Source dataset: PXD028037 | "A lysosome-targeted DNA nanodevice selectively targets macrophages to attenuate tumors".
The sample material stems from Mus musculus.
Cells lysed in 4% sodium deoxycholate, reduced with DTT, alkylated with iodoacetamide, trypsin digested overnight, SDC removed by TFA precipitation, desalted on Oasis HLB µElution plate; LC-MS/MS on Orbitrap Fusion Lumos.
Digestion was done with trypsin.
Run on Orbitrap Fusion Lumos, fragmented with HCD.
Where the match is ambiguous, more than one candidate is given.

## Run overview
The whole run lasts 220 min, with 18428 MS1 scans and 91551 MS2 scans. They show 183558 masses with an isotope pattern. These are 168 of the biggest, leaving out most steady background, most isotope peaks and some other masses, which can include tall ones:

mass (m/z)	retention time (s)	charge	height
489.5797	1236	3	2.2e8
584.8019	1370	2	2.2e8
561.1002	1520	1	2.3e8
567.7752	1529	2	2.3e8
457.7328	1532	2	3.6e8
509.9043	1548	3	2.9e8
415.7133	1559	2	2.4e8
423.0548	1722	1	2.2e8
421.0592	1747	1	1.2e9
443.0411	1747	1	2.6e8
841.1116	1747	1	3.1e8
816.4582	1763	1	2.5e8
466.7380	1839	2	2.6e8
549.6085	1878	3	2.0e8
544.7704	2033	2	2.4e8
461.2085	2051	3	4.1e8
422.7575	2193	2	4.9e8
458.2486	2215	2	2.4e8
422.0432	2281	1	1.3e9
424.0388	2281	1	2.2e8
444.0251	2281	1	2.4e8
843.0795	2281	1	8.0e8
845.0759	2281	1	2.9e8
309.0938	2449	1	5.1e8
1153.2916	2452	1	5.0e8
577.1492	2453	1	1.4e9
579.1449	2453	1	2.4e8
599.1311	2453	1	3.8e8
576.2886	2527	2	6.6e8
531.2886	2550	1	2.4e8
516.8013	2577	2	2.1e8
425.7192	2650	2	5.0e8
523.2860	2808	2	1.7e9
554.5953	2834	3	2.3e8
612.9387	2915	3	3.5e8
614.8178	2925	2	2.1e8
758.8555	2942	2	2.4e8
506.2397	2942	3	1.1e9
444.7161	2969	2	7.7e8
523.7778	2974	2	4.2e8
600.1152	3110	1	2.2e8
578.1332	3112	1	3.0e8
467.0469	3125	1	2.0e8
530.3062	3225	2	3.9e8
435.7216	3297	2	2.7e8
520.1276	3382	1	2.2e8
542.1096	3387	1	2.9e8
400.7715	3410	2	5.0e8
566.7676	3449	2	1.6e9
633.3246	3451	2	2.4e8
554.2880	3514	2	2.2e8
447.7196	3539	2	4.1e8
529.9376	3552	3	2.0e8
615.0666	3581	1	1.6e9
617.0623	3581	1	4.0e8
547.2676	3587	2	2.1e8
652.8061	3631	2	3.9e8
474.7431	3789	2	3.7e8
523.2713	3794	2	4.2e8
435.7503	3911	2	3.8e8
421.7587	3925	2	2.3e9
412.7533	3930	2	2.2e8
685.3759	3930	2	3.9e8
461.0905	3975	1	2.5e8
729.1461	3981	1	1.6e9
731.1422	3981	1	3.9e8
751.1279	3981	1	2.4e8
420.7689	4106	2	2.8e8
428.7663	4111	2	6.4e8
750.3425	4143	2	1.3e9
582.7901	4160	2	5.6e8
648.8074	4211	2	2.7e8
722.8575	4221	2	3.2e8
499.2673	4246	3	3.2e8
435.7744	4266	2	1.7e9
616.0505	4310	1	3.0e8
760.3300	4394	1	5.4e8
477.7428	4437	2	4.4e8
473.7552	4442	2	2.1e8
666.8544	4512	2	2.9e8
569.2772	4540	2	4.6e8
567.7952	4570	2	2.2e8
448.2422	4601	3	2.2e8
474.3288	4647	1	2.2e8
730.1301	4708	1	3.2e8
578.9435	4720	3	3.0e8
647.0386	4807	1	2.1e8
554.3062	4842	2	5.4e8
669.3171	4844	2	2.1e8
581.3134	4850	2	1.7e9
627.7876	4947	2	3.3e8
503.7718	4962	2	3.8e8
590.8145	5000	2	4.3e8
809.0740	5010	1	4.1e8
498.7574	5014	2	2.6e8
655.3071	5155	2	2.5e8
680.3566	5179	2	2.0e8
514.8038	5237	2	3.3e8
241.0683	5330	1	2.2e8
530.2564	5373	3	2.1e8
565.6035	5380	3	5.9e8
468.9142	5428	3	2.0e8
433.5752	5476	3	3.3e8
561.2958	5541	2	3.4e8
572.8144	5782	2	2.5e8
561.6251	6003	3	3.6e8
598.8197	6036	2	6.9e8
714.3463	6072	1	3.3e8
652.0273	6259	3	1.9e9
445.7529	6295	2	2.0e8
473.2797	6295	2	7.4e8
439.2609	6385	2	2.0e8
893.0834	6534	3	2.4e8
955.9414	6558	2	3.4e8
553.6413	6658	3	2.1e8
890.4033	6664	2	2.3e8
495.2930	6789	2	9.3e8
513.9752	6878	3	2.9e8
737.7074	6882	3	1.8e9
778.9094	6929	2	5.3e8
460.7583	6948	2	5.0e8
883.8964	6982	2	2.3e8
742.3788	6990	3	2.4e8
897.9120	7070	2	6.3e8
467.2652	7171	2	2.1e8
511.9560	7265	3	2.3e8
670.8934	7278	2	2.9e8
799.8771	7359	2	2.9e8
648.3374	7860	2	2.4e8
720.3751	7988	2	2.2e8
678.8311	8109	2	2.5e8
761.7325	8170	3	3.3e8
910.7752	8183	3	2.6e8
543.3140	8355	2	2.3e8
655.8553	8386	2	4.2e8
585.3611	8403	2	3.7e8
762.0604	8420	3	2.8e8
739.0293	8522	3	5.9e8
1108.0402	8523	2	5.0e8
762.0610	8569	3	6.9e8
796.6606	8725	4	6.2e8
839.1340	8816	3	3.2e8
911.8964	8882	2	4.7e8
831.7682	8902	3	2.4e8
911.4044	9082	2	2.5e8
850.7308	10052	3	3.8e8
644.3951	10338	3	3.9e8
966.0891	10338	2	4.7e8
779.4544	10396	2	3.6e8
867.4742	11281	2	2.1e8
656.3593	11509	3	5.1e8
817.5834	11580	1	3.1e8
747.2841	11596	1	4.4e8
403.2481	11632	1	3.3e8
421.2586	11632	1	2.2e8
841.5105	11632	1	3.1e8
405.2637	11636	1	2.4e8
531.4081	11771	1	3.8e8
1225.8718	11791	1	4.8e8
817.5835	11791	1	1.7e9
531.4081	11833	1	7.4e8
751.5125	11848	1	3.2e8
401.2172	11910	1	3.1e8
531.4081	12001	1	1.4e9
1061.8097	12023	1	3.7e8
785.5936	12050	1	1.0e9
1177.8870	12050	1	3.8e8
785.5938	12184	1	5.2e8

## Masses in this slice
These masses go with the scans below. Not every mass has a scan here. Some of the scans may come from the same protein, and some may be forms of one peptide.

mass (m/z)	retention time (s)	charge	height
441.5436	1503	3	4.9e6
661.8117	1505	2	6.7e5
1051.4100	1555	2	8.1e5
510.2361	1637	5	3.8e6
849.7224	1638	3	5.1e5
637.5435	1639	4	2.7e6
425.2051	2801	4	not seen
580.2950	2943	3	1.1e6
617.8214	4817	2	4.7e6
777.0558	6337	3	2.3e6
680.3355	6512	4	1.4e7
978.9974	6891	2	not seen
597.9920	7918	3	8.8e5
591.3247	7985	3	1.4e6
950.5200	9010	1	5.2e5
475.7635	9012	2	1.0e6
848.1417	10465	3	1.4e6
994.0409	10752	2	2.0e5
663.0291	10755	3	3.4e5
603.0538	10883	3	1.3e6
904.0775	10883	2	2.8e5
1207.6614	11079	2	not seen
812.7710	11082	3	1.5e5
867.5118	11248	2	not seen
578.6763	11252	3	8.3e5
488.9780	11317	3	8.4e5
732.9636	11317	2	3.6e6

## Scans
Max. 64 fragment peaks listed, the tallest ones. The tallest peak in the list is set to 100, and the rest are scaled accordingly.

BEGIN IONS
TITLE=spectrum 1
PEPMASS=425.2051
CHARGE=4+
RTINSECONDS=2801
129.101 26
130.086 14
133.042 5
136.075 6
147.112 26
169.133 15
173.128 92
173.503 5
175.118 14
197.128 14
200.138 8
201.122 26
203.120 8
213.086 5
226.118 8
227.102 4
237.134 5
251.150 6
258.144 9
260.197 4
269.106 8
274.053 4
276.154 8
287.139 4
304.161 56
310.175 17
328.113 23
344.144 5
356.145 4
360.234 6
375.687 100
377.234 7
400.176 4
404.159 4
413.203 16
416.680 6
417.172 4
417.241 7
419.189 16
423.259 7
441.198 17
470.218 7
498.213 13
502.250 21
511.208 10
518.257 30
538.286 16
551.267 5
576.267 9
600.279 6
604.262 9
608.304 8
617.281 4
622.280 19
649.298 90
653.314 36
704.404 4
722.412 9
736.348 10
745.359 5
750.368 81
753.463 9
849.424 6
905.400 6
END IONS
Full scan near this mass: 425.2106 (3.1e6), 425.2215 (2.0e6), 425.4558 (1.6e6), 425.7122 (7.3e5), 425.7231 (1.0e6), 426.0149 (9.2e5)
Match: SC[Carbamidomethyl]LHVPVC[Carbamidomethyl]KDPEEK
Match probability: 90%
Assignments: [(129.101, "y1-18"), (130.086, "y1-17"), (133.042, "Imm-C(cam)"), (147.112, "y1"), (258.144, "y2-18"), (276.154, "y2"), (470.218, "a4"), (498.213, "b4"), (502.250, "y4"), (551.267, "y9^2"), (617.281, "y5"), (745.359, "y6"), (905.400, "y7")]

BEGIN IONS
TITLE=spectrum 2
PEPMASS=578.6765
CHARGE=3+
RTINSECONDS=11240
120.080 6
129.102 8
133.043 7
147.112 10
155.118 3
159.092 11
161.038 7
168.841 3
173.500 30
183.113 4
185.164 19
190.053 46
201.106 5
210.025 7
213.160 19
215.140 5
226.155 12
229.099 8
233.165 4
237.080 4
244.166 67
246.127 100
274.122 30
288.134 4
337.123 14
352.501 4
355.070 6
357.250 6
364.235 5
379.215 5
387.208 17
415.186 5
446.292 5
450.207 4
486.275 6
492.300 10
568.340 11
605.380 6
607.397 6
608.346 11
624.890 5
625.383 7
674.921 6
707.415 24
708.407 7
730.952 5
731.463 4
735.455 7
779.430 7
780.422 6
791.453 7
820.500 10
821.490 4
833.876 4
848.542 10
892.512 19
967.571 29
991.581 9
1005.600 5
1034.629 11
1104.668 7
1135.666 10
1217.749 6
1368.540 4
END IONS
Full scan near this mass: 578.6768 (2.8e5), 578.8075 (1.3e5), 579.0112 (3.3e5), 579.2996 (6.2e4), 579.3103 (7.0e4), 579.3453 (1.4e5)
Match: C[Carbamidomethyl]ILVITWIQHLIPK
Match probability: 99%
Assignments: [(129.102, "y1-18"), (133.043, "a1"), (147.112, "y1"), (159.092, "Imm-W"), (185.164, "int. LV-28"), (213.160, "int. LV"), (215.140, "int. IT"), (226.155, "y2-18"), (244.166, "y2"), (246.127, "a2"), (274.122, "b2"), (288.134, "int. TW"), (357.250, "y3"), (364.235, "int. HLI"), (387.208, "b3"), (486.275, "b4"), (568.340, "y9^2"), (607.397, "y5"), (730.952, "y12^2"), (735.455, "y6"), (848.542, "y7"), (1034.629, "y8"), (1135.666, "y9")]

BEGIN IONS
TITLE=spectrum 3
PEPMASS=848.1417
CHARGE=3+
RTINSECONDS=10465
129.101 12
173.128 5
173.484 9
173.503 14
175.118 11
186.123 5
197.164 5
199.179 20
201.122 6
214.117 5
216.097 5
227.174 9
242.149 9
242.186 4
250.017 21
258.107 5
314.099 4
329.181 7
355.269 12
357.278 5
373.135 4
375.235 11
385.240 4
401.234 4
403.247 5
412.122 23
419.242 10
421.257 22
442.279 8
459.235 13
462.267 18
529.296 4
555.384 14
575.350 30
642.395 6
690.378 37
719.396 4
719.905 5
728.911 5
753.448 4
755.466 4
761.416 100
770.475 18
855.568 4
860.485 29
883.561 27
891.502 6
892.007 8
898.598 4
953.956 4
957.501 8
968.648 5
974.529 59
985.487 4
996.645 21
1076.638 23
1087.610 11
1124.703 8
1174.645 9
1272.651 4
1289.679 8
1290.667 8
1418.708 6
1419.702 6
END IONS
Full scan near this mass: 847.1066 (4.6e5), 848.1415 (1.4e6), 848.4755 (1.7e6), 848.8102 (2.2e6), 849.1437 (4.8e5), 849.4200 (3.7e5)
Match: KIISLSQLLQEDSLNVADLSSLR
Match probability: 99%
Assignments: [(173.128, "int. IS-28"), (175.118, "y1"), (186.123, "int. NV-28"), (199.179, "int. II-28"), (201.122, "int. IS"), (214.117, "int. NV"), (216.097, "int. SQ"), (227.174, "int. II"), (242.149, "int. QL"), (242.186, "b2"), (258.107, "int. QE"), (329.181, "int. LSQ"), (355.269, "b3"), (373.135, "int. QED"), (375.235, "y3"), (442.279, "b8^2"), (462.267, "y4"), (555.384, "b5"), (575.350, "y5"), (690.378, "y6"), (719.396, "b13-18^2"), (753.448, "b7-17"), (761.416, "y7"), (770.475, "b7"), (855.568, "a8"), (860.485, "y8"), (883.561, "b8"), (891.502, "b16^2"), (892.007, "b16^2 13C"), (957.501, "y9-17"), (968.648, "a9"), (974.529, "y9"), (996.645, "b9"), (1087.610, "y10"), (1124.703, "b10"), (1174.645, "y11"), (1272.651, "y12-17"), (1289.679, "y12"), (1418.708, "y13"), (1419.702, "y13 13C")]

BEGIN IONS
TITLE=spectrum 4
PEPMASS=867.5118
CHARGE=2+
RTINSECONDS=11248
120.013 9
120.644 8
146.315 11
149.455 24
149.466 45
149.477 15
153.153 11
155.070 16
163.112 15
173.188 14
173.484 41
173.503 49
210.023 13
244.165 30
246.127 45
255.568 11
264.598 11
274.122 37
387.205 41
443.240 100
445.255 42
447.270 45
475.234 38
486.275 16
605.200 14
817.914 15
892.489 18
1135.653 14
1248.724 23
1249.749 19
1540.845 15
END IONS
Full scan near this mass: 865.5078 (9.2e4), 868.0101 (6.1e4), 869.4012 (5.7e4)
The same neutral mass as scan 2, at another charge and at about the same time. Shared peaks include that scan's b2, b3, b4, y2 and y9.
Match: C[Carbamidomethyl]ILVITWIQHLIPK
Match probability: 90%
Assignments: [(244.165, "y2"), (246.127, "a2"), (274.122, "b2"), (387.205, "b3"), (486.275, "b4"), (1135.653, "y9"), (1248.724, "y10")]

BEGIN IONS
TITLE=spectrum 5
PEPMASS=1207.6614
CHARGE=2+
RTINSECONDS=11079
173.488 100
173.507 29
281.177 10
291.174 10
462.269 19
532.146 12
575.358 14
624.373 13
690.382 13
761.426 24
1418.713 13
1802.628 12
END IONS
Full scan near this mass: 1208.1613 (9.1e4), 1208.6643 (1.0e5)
Against scan 3, this peptide measures about 128.10 Da lighter. Recurring here: that scan's y4, y5, y6, y7 and y13.
Match: IISLSQLLQEDSLNVADLSSLR
Match probability: 60%
Assignments: [(462.269, "y4"), (575.358, "y5"), (624.373, "b6-18"), (690.382, "y6"), (761.426, "y7"), (1418.713, "y13")]

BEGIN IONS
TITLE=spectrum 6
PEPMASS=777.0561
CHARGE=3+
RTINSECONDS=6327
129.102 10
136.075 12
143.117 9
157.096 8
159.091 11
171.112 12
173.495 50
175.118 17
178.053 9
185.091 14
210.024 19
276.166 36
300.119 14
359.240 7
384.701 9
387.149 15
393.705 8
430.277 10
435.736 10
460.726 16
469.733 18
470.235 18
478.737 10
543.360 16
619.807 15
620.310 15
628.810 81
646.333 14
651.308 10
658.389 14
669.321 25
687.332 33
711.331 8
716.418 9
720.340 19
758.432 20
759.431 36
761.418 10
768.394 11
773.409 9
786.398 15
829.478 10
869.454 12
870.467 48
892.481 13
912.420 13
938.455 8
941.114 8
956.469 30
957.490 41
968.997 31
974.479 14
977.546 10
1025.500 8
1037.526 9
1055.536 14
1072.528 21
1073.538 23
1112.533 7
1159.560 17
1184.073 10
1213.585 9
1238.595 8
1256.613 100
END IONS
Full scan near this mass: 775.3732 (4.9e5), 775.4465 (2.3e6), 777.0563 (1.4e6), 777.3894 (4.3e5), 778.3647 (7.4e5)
Match: EDKGTGVVTSVPSDSPDDLAALR
Match probability: 99%
Assignments: [(129.102, "int. GV-28"), (157.096, "int. GV"), (175.118, "y1"), (185.091, "int. PS"), (300.119, "int. PSD"), (359.240, "y3"), (384.701, "b8-18^2"), (387.149, "int. PSDS"), (393.705, "b8^2"), (430.277, "y4"), (435.736, "y8^2"), (478.737, "b10-18^2"), (543.360, "y5"), (619.807, "y12-18^2"), (620.310, "b13-18^2"), (628.810, "y12^2"), (658.389, "y6"), (669.321, "b7-18"), (687.332, "b7"), (768.394, "b8-18"), (773.409, "y7"), (786.398, "b8"), (870.467, "y8"), (956.469, "b10-18"), (957.490, "y9"), (974.479, "b10"), (1055.536, "b11-18"), (1072.528, "y10"), (1073.538, "b11"), (1159.560, "y11"), (1238.595, "y12-18"), (1256.613, "y12")]

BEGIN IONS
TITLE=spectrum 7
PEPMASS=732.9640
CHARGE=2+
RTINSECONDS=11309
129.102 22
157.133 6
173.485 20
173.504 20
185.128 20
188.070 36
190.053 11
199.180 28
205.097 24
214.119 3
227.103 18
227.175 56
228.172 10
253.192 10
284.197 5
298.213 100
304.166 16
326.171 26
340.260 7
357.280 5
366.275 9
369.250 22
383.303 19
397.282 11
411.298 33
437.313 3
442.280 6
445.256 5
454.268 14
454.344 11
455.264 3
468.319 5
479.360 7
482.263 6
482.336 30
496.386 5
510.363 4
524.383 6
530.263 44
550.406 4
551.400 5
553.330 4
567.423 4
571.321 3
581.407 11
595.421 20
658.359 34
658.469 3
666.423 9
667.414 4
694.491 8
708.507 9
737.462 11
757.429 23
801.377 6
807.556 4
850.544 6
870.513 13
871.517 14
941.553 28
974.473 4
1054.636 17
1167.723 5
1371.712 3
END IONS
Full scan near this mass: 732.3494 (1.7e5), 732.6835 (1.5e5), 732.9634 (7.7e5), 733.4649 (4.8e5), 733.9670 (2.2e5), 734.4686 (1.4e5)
Match: LLALLALVKPEVW
Match probability: 99%
Assignments: [(157.133, "int. LA-28"), (185.128, "int. LA"), (199.180, "a2"), (205.097, "y1"), (227.103, "int. PE"), (227.175, "b2"), (228.172, "int. VK"), (284.197, "int. ALV"), (298.213, "b3"), (304.166, "y2"), (326.171, "int. PEV"), (369.250, "int. ALLA"), (383.303, "a4"), (397.282, "int. LALV"), (411.298, "b4"), (454.268, "int. VKPE"), (496.386, "a5"), (524.383, "b5"), (530.263, "y4"), (567.423, "a6"), (595.421, "b6"), (658.359, "y5"), (667.414, "y12-18^2"), (708.507, "b7"), (757.429, "y6"), (870.513, "y7"), (871.517, "y7 13C"), (941.553, "y8"), (1054.636, "y9"), (1167.723, "y10")]

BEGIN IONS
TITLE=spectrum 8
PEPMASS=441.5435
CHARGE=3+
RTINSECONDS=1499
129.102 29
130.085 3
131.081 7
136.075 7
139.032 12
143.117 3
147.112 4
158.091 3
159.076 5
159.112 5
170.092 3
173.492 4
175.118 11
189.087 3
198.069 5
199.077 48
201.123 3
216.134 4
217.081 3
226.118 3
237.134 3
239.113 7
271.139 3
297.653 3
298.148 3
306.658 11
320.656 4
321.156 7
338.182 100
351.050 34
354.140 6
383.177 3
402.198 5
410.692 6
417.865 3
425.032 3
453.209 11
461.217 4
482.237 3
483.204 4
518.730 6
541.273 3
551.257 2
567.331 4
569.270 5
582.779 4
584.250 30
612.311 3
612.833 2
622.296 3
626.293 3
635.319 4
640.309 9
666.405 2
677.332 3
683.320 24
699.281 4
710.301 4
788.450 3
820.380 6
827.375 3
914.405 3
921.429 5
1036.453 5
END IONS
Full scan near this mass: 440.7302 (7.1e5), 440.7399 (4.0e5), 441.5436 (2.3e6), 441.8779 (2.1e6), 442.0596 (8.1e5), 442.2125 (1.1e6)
Match: ASKDTHVMDYR
Match probability: 99%
Assignments: [(131.081, "a2"), (136.075, "Imm-Y"), (158.091, "y1-17"), (159.076, "b2"), (175.118, "y1"), (189.087, "int. DT-28"), (216.134, "int. SK"), (217.081, "int. DT"), (237.134, "int. HV"), (239.113, "int. TH"), (320.656, "b6^2"), (321.156, "y2-17"), (338.182, "y2"), (354.140, "int. DTH"), (402.198, "b4"), (410.692, "y6^2"), (417.865, "y10^3"), (453.209, "y3"), (461.217, "y7^2"), (482.237, "int. KDTH"), (483.204, "int. HVMD"), (518.730, "y8^2"), (582.779, "y9^2"), (584.250, "y4"), (612.311, "a6"), (622.296, "b6-18"), (626.293, "y10^2"), (640.309, "b6"), (683.320, "y5"), (820.380, "y6"), (921.429, "y7"), (1036.453, "y8")]

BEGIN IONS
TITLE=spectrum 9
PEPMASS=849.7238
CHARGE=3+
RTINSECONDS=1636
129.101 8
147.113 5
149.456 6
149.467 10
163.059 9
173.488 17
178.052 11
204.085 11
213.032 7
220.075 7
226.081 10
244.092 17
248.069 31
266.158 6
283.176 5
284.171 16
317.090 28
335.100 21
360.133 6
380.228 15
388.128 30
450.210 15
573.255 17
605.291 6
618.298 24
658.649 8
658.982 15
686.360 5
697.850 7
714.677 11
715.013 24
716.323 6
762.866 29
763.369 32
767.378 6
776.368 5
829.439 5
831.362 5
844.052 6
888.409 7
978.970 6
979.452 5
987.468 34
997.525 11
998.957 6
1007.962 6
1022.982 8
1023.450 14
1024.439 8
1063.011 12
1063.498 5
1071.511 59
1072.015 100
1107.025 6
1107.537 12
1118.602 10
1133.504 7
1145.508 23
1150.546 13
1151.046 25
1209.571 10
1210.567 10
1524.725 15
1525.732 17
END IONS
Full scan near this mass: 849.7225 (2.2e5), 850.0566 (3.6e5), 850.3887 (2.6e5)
Match: SC[Carbamidomethyl]SAPAPSHQPPGKPC[Carbamidomethyl]SGPAYEHK
Match probability: 90%
Assignments: [(129.101, "y1-18"), (147.113, "y1"), (220.075, "a2"), (248.069, "b2"), (266.158, "y2-18"), (283.176, "int. PGK"), (284.171, "y2"), (317.090, "b3-18"), (335.100, "b3"), (380.228, "int. PPGK"), (388.128, "b4-18"), (450.210, "int. PSHQ"), (573.255, "y10^2"), (618.298, "int. PAPSHQ"), (762.866, "y14^2"), (763.369, "y14^2 13C"), (844.052, "precursor-17^3"), (987.468, "y18^2"), (1022.982, "y19^2"), (1071.511, "y20^2"), (1072.015, "y20^2 13C"), (1107.025, "y21^2"), (1145.508, "y10"), (1150.546, "y22^2"), (1151.046, "y22^2 13C"), (1524.725, "y14"), (1525.732, "y14 13C")]

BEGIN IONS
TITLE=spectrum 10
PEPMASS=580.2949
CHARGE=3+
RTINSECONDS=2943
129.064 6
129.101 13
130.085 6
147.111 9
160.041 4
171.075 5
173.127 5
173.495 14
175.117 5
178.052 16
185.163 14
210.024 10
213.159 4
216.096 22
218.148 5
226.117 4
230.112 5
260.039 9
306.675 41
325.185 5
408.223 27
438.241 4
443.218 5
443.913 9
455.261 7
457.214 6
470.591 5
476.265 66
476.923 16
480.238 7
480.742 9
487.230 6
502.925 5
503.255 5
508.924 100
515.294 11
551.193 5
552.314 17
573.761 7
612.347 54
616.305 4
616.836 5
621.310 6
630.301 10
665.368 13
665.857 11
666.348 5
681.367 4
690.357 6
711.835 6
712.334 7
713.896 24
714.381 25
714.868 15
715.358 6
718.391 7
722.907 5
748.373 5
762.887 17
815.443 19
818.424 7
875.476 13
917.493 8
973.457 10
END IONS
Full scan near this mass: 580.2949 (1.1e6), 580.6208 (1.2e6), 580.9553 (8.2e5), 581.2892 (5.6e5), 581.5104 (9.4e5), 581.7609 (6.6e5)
Match: [Gln->pyro-Glu]-QPAQRPSHC[Carbamidomethyl]TIYVAK
Match probability: 90%
Assignments: [(129.101, "y1-18"), (130.085, "y1-17"), (147.111, "y1"), (218.148, "y2"), (443.218, "b8^2"), (573.761, "b10^2"), (630.301, "b11^2"), (666.348, "y11^2"), (711.835, "b12^2"), (712.334, "b12^2 13C"), (748.373, "b7")]

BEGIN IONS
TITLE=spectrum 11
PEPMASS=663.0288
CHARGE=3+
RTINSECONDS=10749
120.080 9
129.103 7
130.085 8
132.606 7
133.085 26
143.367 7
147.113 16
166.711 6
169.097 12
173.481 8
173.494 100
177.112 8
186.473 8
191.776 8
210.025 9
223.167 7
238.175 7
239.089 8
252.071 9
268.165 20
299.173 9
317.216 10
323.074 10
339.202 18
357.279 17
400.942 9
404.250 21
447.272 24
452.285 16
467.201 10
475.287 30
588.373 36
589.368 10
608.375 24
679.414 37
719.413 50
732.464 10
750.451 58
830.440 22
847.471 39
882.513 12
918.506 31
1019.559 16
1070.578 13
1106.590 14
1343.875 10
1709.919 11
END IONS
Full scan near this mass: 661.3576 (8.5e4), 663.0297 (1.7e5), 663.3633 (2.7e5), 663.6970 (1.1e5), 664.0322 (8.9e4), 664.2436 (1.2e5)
Match: APVAIGVAAMSTAQMLASGLK
Match probability: 99%
Assignments: [(129.103, "y1-18"), (130.085, "y1-17"), (147.113, "y1"), (169.097, "b2"), (268.165, "b3"), (299.173, "int. GVAA"), (317.216, "y3"), (339.202, "b4"), (404.250, "y4"), (452.285, "b5"), (475.287, "y5"), (588.373, "y6"), (608.375, "b7"), (679.414, "b8"), (719.413, "y7"), (750.451, "b9"), (830.440, "y8-17"), (847.471, "y8"), (918.506, "y9"), (1019.559, "y10"), (1106.590, "y11")]

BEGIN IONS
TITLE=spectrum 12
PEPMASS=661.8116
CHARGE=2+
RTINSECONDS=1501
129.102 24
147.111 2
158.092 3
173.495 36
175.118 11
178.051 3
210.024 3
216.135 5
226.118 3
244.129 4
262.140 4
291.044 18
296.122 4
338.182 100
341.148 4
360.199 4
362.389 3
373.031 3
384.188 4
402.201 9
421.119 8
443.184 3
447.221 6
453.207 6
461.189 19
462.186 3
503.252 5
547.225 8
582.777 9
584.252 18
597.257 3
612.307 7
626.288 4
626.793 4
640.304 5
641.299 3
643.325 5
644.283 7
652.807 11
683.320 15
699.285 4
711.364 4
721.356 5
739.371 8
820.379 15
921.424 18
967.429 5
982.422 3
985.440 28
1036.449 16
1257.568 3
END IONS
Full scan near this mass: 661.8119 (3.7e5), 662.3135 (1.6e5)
Same neutral mass as scan 8, in a different charge state and at about the same time. The peaks in common include that scan's y3, y4, y5, y6, y7, y8, y9^2 and y10^2.
Match: ASKDTHVMDYR
Match probability: 99%
Assignments: [(158.092, "y1-17"), (175.118, "y1"), (216.135, "int. SK"), (244.129, "int. KD"), (338.182, "y2"), (384.188, "b4-18"), (402.201, "b4"), (453.207, "y3"), (503.252, "b5"), (582.777, "y9^2"), (584.252, "y4"), (612.307, "a6"), (626.288, "y10^2"), (626.793, "y10^2 13C"), (640.304, "b6"), (652.807, "precursor-18^2"), (683.320, "y5"), (721.356, "b7-18"), (739.371, "b7"), (820.379, "y6"), (921.424, "y7"), (967.429, "b9-18"), (985.440, "b9"), (1036.449, "y8")]

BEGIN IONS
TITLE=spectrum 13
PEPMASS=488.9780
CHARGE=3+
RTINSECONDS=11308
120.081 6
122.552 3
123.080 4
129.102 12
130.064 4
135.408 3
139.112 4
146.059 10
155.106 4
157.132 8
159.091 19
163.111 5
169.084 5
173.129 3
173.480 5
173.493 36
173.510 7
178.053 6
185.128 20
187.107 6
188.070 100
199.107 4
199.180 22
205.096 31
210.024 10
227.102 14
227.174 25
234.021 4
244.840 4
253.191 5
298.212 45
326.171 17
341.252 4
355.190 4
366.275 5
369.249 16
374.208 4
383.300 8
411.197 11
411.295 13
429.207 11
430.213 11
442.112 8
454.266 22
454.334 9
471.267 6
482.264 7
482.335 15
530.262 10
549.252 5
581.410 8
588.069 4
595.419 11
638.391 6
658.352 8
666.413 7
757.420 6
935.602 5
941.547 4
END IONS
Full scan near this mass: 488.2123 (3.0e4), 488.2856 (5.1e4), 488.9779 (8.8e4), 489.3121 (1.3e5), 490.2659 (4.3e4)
The same neutral mass as scan 7, at another charge and at about the same time. Recurring here: that scan's b3, b4, b6, y1, y4, y5, y6 and y8.
Match: LLALLALVKPEVW
Match probability: 99%
Assignments: [(159.091, "Imm-W"), (199.180, "a2"), (205.096, "y1"), (227.174, "b2"), (298.212, "b3"), (326.171, "int. PEV"), (341.252, "int. LVK"), (369.249, "int. ALLA"), (383.300, "a4"), (411.295, "b4"), (454.266, "int. VKPE"), (530.262, "y4"), (595.419, "b6"), (658.352, "y5"), (757.420, "y6"), (941.547, "y8")]

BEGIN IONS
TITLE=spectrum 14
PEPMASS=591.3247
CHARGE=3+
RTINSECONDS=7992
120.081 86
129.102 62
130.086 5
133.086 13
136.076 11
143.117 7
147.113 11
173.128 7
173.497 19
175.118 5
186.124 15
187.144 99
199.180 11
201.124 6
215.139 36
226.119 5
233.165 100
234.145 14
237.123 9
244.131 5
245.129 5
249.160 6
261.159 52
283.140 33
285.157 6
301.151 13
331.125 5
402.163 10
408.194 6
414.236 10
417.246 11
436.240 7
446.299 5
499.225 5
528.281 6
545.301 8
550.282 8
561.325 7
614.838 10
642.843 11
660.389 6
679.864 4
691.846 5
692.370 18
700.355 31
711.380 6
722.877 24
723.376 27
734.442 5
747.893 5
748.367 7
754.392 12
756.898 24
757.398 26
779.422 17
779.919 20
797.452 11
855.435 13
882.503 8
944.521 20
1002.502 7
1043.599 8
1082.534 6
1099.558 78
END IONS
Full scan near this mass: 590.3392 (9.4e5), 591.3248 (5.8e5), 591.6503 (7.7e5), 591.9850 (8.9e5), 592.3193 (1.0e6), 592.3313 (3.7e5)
Match: TLISENAVFHVDLVSK
Match probability: 99%
Assignments: [(120.081, "Imm-F"), (129.102, "y1-18"), (130.086, "y1-17"), (147.113, "y1"), (187.144, "a2"), (215.139, "b2"), (234.145, "y2"), (285.157, "int. NAV"), (331.125, "int. SEN"), (402.163, "int. SENA"), (446.299, "y4"), (561.325, "y5"), (614.838, "y11^2"), (660.389, "y6"), (722.877, "y13^2"), (723.376, "y13^2 13C"), (779.422, "y14^2"), (779.919, "y14^2 13C"), (797.452, "y7"), (944.521, "y8"), (1043.599, "y9")]

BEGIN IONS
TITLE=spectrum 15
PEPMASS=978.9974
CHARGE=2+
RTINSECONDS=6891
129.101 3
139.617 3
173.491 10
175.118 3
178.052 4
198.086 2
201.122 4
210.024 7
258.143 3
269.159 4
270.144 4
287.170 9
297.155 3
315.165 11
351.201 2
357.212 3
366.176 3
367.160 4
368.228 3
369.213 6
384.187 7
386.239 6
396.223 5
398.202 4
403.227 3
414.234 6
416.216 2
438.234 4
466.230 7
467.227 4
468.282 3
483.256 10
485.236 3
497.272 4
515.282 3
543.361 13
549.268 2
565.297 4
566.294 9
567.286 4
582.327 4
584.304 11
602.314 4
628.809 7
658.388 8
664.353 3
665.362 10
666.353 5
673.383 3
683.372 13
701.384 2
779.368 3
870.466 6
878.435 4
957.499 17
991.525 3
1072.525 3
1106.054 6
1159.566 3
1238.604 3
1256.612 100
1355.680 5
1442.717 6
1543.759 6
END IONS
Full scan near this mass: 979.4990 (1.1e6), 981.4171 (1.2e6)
Against scan 6, the neutral mass is about 372.17 Da lighter. The peaks in common include that scan's y5, y6, y8, y9, y10, y11, y12 and y12^2. Moved by the same mass: that scan's b7 to 315.165 (b4 here), b8 to 414.234 (b5 here), b10 to 602.314 (b7 here), b11 to 701.384 (b8 here).
Match: GTGVVTSVPSDSPDDLAALR
Match probability: 99%
Assignments: [(175.118, "y1"), (198.086, "b3-18"), (201.122, "int. VT"), (258.143, "int. TGV"), (287.170, "a4"), (297.155, "b4-18"), (315.165, "b4"), (357.212, "int. TGVV"), (386.239, "a5"), (396.223, "b5-18"), (414.234, "b5"), (497.272, "b6-18"), (515.282, "b6"), (543.361, "y5"), (584.304, "b7-18"), (602.314, "b7"), (628.809, "y12^2"), (658.388, "y6"), (673.383, "a8"), (683.372, "b8-18"), (701.384, "b8"), (870.466, "y8"), (957.499, "y9"), (1072.525, "y10"), (1159.566, "y11"), (1238.604, "y12-18"), (1256.612, "y12"), (1355.680, "y13"), (1442.717, "y14"), (1543.759, "y15")]

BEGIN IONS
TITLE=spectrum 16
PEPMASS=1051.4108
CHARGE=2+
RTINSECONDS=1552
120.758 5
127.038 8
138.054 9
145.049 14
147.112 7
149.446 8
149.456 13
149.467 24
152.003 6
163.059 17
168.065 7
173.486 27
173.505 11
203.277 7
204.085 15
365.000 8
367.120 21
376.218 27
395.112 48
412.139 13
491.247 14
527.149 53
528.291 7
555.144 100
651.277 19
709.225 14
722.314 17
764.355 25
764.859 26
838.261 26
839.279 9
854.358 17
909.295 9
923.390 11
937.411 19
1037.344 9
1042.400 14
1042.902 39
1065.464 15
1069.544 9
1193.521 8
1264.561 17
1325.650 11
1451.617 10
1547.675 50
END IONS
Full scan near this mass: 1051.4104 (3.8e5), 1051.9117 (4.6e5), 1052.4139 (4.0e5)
Match: C[Pyro-carbamidomethyl]GGHC[Carbamidomethyl]PGEAQQSQAC[Carbamidomethyl]DTQK
Match probability: 70%
Assignments: [(147.112, "y1"), (367.120, "a4"), (376.218, "y3"), (395.112, "b4"), (412.139, "int. GGHC[Carbamidomethyl]"), (491.247, "y4"), (527.149, "a5"), (555.144, "b5"), (651.277, "y5"), (709.225, "b7"), (722.314, "y6"), (838.261, "b8"), (854.358, "y15^2"), (909.295, "b9"), (937.411, "y8"), (1042.400, "precursor-18^2"), (1042.902, "precursor-17^2"), (1065.464, "y9"), (1193.521, "y10"), (1264.561, "y11"), (1547.675, "y14")]

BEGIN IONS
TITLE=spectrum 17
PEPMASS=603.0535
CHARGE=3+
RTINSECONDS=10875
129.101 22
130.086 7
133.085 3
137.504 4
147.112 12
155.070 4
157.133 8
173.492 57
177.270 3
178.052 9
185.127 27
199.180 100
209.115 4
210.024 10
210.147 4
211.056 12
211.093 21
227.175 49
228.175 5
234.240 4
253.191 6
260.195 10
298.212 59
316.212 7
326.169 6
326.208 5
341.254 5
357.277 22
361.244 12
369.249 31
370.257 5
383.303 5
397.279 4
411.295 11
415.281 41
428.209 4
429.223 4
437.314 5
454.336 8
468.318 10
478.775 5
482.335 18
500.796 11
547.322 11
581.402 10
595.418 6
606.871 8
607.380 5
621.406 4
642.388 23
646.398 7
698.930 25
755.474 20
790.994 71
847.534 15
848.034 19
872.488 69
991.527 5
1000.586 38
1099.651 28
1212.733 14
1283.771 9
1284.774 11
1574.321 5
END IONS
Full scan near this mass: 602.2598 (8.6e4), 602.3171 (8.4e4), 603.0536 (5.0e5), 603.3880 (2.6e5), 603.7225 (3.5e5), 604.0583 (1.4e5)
Relative to scan 7, the neutral mass is about 342.23 Da heavier. The peaks in common include scan 7's b2, b3, b4 and b6. Moved by the same mass: that scan's y1 to 547.322 (y4 here), y2 to 646.398 (y5 here), y4 to 872.488 (y7 here), y5 to 1000.586 (y8 here), y6 to 1099.651 (y9 here).
Match: LLALLALVKPEVWTLK
Match probability: 99%
Assignments: [(129.101, "y1-18"), (130.086, "y1-17"), (147.112, "y1"), (157.133, "int. LA-28"), (185.127, "int. LA"), (199.180, "a2"), (227.175, "b2"), (260.195, "y2"), (298.212, "b3"), (326.169, "int. PEV"), (341.254, "int. LVK"), (361.244, "y3"), (369.249, "int. ALLA"), (383.303, "a4"), (397.279, "int. LALV"), (411.295, "b4"), (500.796, "y8^2"), (547.322, "y4"), (595.418, "b6"), (606.871, "y10^2"), (642.388, "y11^2"), (646.398, "y5"), (698.930, "y12^2"), (755.474, "y13^2"), (790.994, "y14^2"), (847.534, "y15^2"), (848.034, "y15^2 13C"), (872.488, "y7"), (1000.586, "y8"), (1099.651, "y9"), (1212.733, "y10"), (1283.771, "y11"), (1284.774, "y11 13C")]

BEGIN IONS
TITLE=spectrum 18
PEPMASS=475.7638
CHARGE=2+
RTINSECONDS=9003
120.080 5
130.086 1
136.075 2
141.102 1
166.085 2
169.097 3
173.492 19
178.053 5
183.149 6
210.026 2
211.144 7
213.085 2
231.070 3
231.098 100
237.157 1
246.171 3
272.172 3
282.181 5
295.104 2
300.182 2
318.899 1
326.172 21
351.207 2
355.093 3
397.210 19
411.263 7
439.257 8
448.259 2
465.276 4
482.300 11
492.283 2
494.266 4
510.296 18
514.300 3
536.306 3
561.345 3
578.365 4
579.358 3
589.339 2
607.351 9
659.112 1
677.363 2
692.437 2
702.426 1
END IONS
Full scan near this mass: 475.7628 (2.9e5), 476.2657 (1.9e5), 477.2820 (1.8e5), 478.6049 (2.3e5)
Match: APLDIPIPD
Match probability: 99%
Assignments: [(141.102, "a2"), (169.097, "b2"), (183.149, "int. PL-28"), (211.144, "int. PL"), (213.085, "y2-18"), (231.098, "y2"), (282.181, "b3"), (326.172, "y3-18"), (397.210, "b4"), (439.257, "int. PLDI"), (482.300, "a5"), (492.283, "b5-18"), (510.296, "b5"), (536.306, "y5-18"), (589.339, "b6-18"), (607.351, "b6"), (702.426, "b7-18")]

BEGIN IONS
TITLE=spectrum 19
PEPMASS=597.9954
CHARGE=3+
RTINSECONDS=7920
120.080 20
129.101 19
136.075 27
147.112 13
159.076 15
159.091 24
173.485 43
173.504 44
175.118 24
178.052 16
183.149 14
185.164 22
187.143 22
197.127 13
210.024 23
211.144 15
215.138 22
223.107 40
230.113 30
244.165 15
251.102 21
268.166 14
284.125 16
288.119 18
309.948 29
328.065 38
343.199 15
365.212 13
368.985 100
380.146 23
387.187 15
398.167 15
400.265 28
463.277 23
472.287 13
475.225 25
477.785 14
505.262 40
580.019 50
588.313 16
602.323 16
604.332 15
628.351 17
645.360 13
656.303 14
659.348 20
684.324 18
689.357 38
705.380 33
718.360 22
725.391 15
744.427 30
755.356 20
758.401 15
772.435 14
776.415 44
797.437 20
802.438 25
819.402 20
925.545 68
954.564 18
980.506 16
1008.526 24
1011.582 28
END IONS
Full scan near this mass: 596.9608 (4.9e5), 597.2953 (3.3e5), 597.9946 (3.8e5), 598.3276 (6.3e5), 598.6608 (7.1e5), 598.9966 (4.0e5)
Match: TQLATLTSSLATVTQEK
Match probability: 90%
Assignments: [(129.101, "y1-18"), (147.112, "y1"), (230.113, "b2"), (343.199, "b3"), (387.187, "y3-17"), (505.262, "y4"), (604.332, "y5"), (705.380, "y6"), (725.391, "y14^2"), (758.401, "y7-18"), (776.415, "y7")]
Likely interfering peptide: SAELPDAVGPIVQLQEK, 3+, precursor 598.66. Ions: b2 159.076, b3 288.119, y5 645.360, b7 684.324, y6 744.427, y8 954.564, y9 1011.582

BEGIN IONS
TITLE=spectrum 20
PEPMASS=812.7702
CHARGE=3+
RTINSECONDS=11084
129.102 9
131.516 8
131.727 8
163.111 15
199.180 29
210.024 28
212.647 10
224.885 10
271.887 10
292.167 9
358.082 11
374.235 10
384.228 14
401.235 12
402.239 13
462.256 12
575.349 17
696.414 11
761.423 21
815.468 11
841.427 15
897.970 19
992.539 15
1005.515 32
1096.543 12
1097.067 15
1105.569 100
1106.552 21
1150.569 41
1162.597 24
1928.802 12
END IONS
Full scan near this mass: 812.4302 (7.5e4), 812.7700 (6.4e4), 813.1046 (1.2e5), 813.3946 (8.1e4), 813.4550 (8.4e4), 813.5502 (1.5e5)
Match: IISLSQLLQEDSLNVADLSSLR + a sodium ion in place of a proton (+21.982 Da) (site open)
Match probability: 40%
Assignments: [(199.180, "a2"), (575.349, "y5"), (761.423, "y7"), (841.427, "y15^2"), (897.970, "y16^2"), (1005.515, "y18^2"), (1097.067, "y20-17^2"), (1105.569, "y20^2")]

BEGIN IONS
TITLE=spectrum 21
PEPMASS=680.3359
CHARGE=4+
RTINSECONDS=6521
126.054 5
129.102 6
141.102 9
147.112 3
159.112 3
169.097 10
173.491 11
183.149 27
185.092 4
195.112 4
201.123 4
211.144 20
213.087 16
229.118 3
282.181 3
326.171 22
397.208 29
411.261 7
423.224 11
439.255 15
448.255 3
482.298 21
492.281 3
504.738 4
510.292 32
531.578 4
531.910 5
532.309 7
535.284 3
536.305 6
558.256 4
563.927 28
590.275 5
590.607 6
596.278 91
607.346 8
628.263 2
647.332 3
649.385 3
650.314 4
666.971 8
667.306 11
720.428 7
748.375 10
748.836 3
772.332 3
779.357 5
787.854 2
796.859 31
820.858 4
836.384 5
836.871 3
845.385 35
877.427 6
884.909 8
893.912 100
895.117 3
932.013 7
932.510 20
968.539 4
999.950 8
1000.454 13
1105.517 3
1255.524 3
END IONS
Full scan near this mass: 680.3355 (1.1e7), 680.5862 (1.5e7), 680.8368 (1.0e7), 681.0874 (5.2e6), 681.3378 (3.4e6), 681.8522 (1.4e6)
Compared with scan 18, the neutral mass is about 1767.80 Da heavier. Recurring here: that scan's b2, b3, b4, b5 and b6.
Match: APLDIPIPDPPPKDDEMETDKQEK
Match probability: 99%
Assignments: [(129.102, "y1-18"), (141.102, "a2"), (147.112, "y1"), (169.097, "b2"), (183.149, "int. PL-28"), (185.092, "int. PD-28"), (195.112, "int. PP"), (201.123, "int. LD-28"), (211.144, "int. PL"), (213.087, "int. PD"), (229.118, "int. LD"), (282.181, "b3"), (326.171, "int. PLD"), (397.208, "b4"), (423.224, "int. PIPD"), (439.255, "int. PLDI"), (482.298, "a5"), (492.281, "b5-18"), (504.738, "y8^2"), (510.292, "b5"), (531.578, "y13^3"), (531.910, "y13^3 13C"), (532.309, "y4"), (535.284, "int. PPPKD"), (536.305, "int. PLDIP"), (563.927, "y14^3"), (596.278, "y15^3"), (607.346, "b6"), (647.332, "y5"), (650.314, "int. PPPKDD"), (666.971, "y17^3"), (667.306, "y17^3 13C"), (720.428, "b7"), (787.854, "y13-18^2"), (796.859, "y13^2"), (836.384, "y14-18^2"), (836.871, "y14-17^2"), (845.385, "y14^2"), (877.427, "y7"), (884.909, "y15-18^2"), (893.912, "y15^2"), (932.510, "b9"), (999.950, "y17^2"), (1000.454, "y17^2 13C")]

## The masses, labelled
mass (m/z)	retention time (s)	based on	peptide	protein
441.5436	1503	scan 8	ASKDTHVMDYR	Psme2
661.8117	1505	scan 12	ASKDTHVMDYR	Psme2
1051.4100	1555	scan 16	C[Pyro-carbamidomethyl]GGHC[Carbamidomethyl]PGEAQQSQAC[Carbamidomethyl]DTQK (uncertain)	Cfp, if the peptide is right
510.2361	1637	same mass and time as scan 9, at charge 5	SC[Carbamidomethyl]SAPAPSHQPPGKPC[Carbamidomethyl]SGPAYEHK	Cfp
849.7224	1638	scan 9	SC[Carbamidomethyl]SAPAPSHQPPGKPC[Carbamidomethyl]SGPAYEHK	Cfp
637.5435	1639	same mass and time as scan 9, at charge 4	SC[Carbamidomethyl]SAPAPSHQPPGKPC[Carbamidomethyl]SGPAYEHK	Cfp
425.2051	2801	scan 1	SC[Carbamidomethyl]LHVPVC[Carbamidomethyl]KDPEEK	Cfp
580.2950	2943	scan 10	[Gln->pyro-Glu]-QPAQRPSHC[Carbamidomethyl]TIYVAK	Lars1
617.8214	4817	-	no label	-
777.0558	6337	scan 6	EDKGTGVVTSVPSDSPDDLAALR	Lars1
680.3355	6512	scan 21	APLDIPIPDPPPKDDEMETDKQEK	Psme2
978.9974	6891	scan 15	GTGVVTSVPSDSPDDLAALR	Lars1
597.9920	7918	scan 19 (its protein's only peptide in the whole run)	TQLATLTSSLATVTQEK	Gcc1 (rests on one peptide)
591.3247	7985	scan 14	TLISENAVFHVDLVSK	Lars1
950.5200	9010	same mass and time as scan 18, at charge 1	APLDIPIPD	Psme2
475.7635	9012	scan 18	APLDIPIPD	Psme2
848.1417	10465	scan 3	KIISLSQLLQEDSLNVADLSSLR	Psme2
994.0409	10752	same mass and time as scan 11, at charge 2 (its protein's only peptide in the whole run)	APVAIGVAAMSTAQMLASGLK	Eif2d (rests on one peptide)
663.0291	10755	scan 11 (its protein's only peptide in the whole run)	APVAIGVAAMSTAQMLASGLK	Eif2d (rests on one peptide)
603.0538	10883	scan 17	LLALLALVKPEVWTLK	Psme2
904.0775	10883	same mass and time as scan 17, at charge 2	LLALLALVKPEVWTLK	Psme2
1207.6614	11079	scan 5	IISLSQLLQEDSLNVADLSSLR (uncertain)	Psme2, if the peptide is right
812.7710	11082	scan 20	IISLSQLLQEDSLNVADLSSLR and a sodium ion in place of a proton (+21.982 Da), position not fixed by the fragments (only a guess)	Psme2, if the peptide is right
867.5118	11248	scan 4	C[Carbamidomethyl]ILVITWIQHLIPK	Psme2
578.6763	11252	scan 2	C[Carbamidomethyl]ILVITWIQHLIPK	Psme2
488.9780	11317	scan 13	LLALLALVKPEVW	Psme2
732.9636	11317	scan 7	LLALLALVKPEVW	Psme2

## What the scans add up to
- Scans 1 and 9: 2 peptides of Properdin (Cfp, P11680). These scans cover residues 219-242 and 449-462 of its 464 residues. Scan 16 may belong here too.
- Scans 2, 3, 4, 7, 8, 12, 13, 17, 18 and 21: 7 peptides of Proteasome activator complex subunit 2 (Psme2, P97372). These scans cover residues 39-85, 100-115, 118-131 and 178-188 of its 239 residues. Scans 5 and 20 may belong here too.
- Scans 6, 10, 14 and 15: 4 peptides of Leucine--tRNA ligase, cytoplasmic (Lars1, Q8BMJ2). These scans cover residues 384-406, 930-944 and 1141-1156 of its 1178 residues.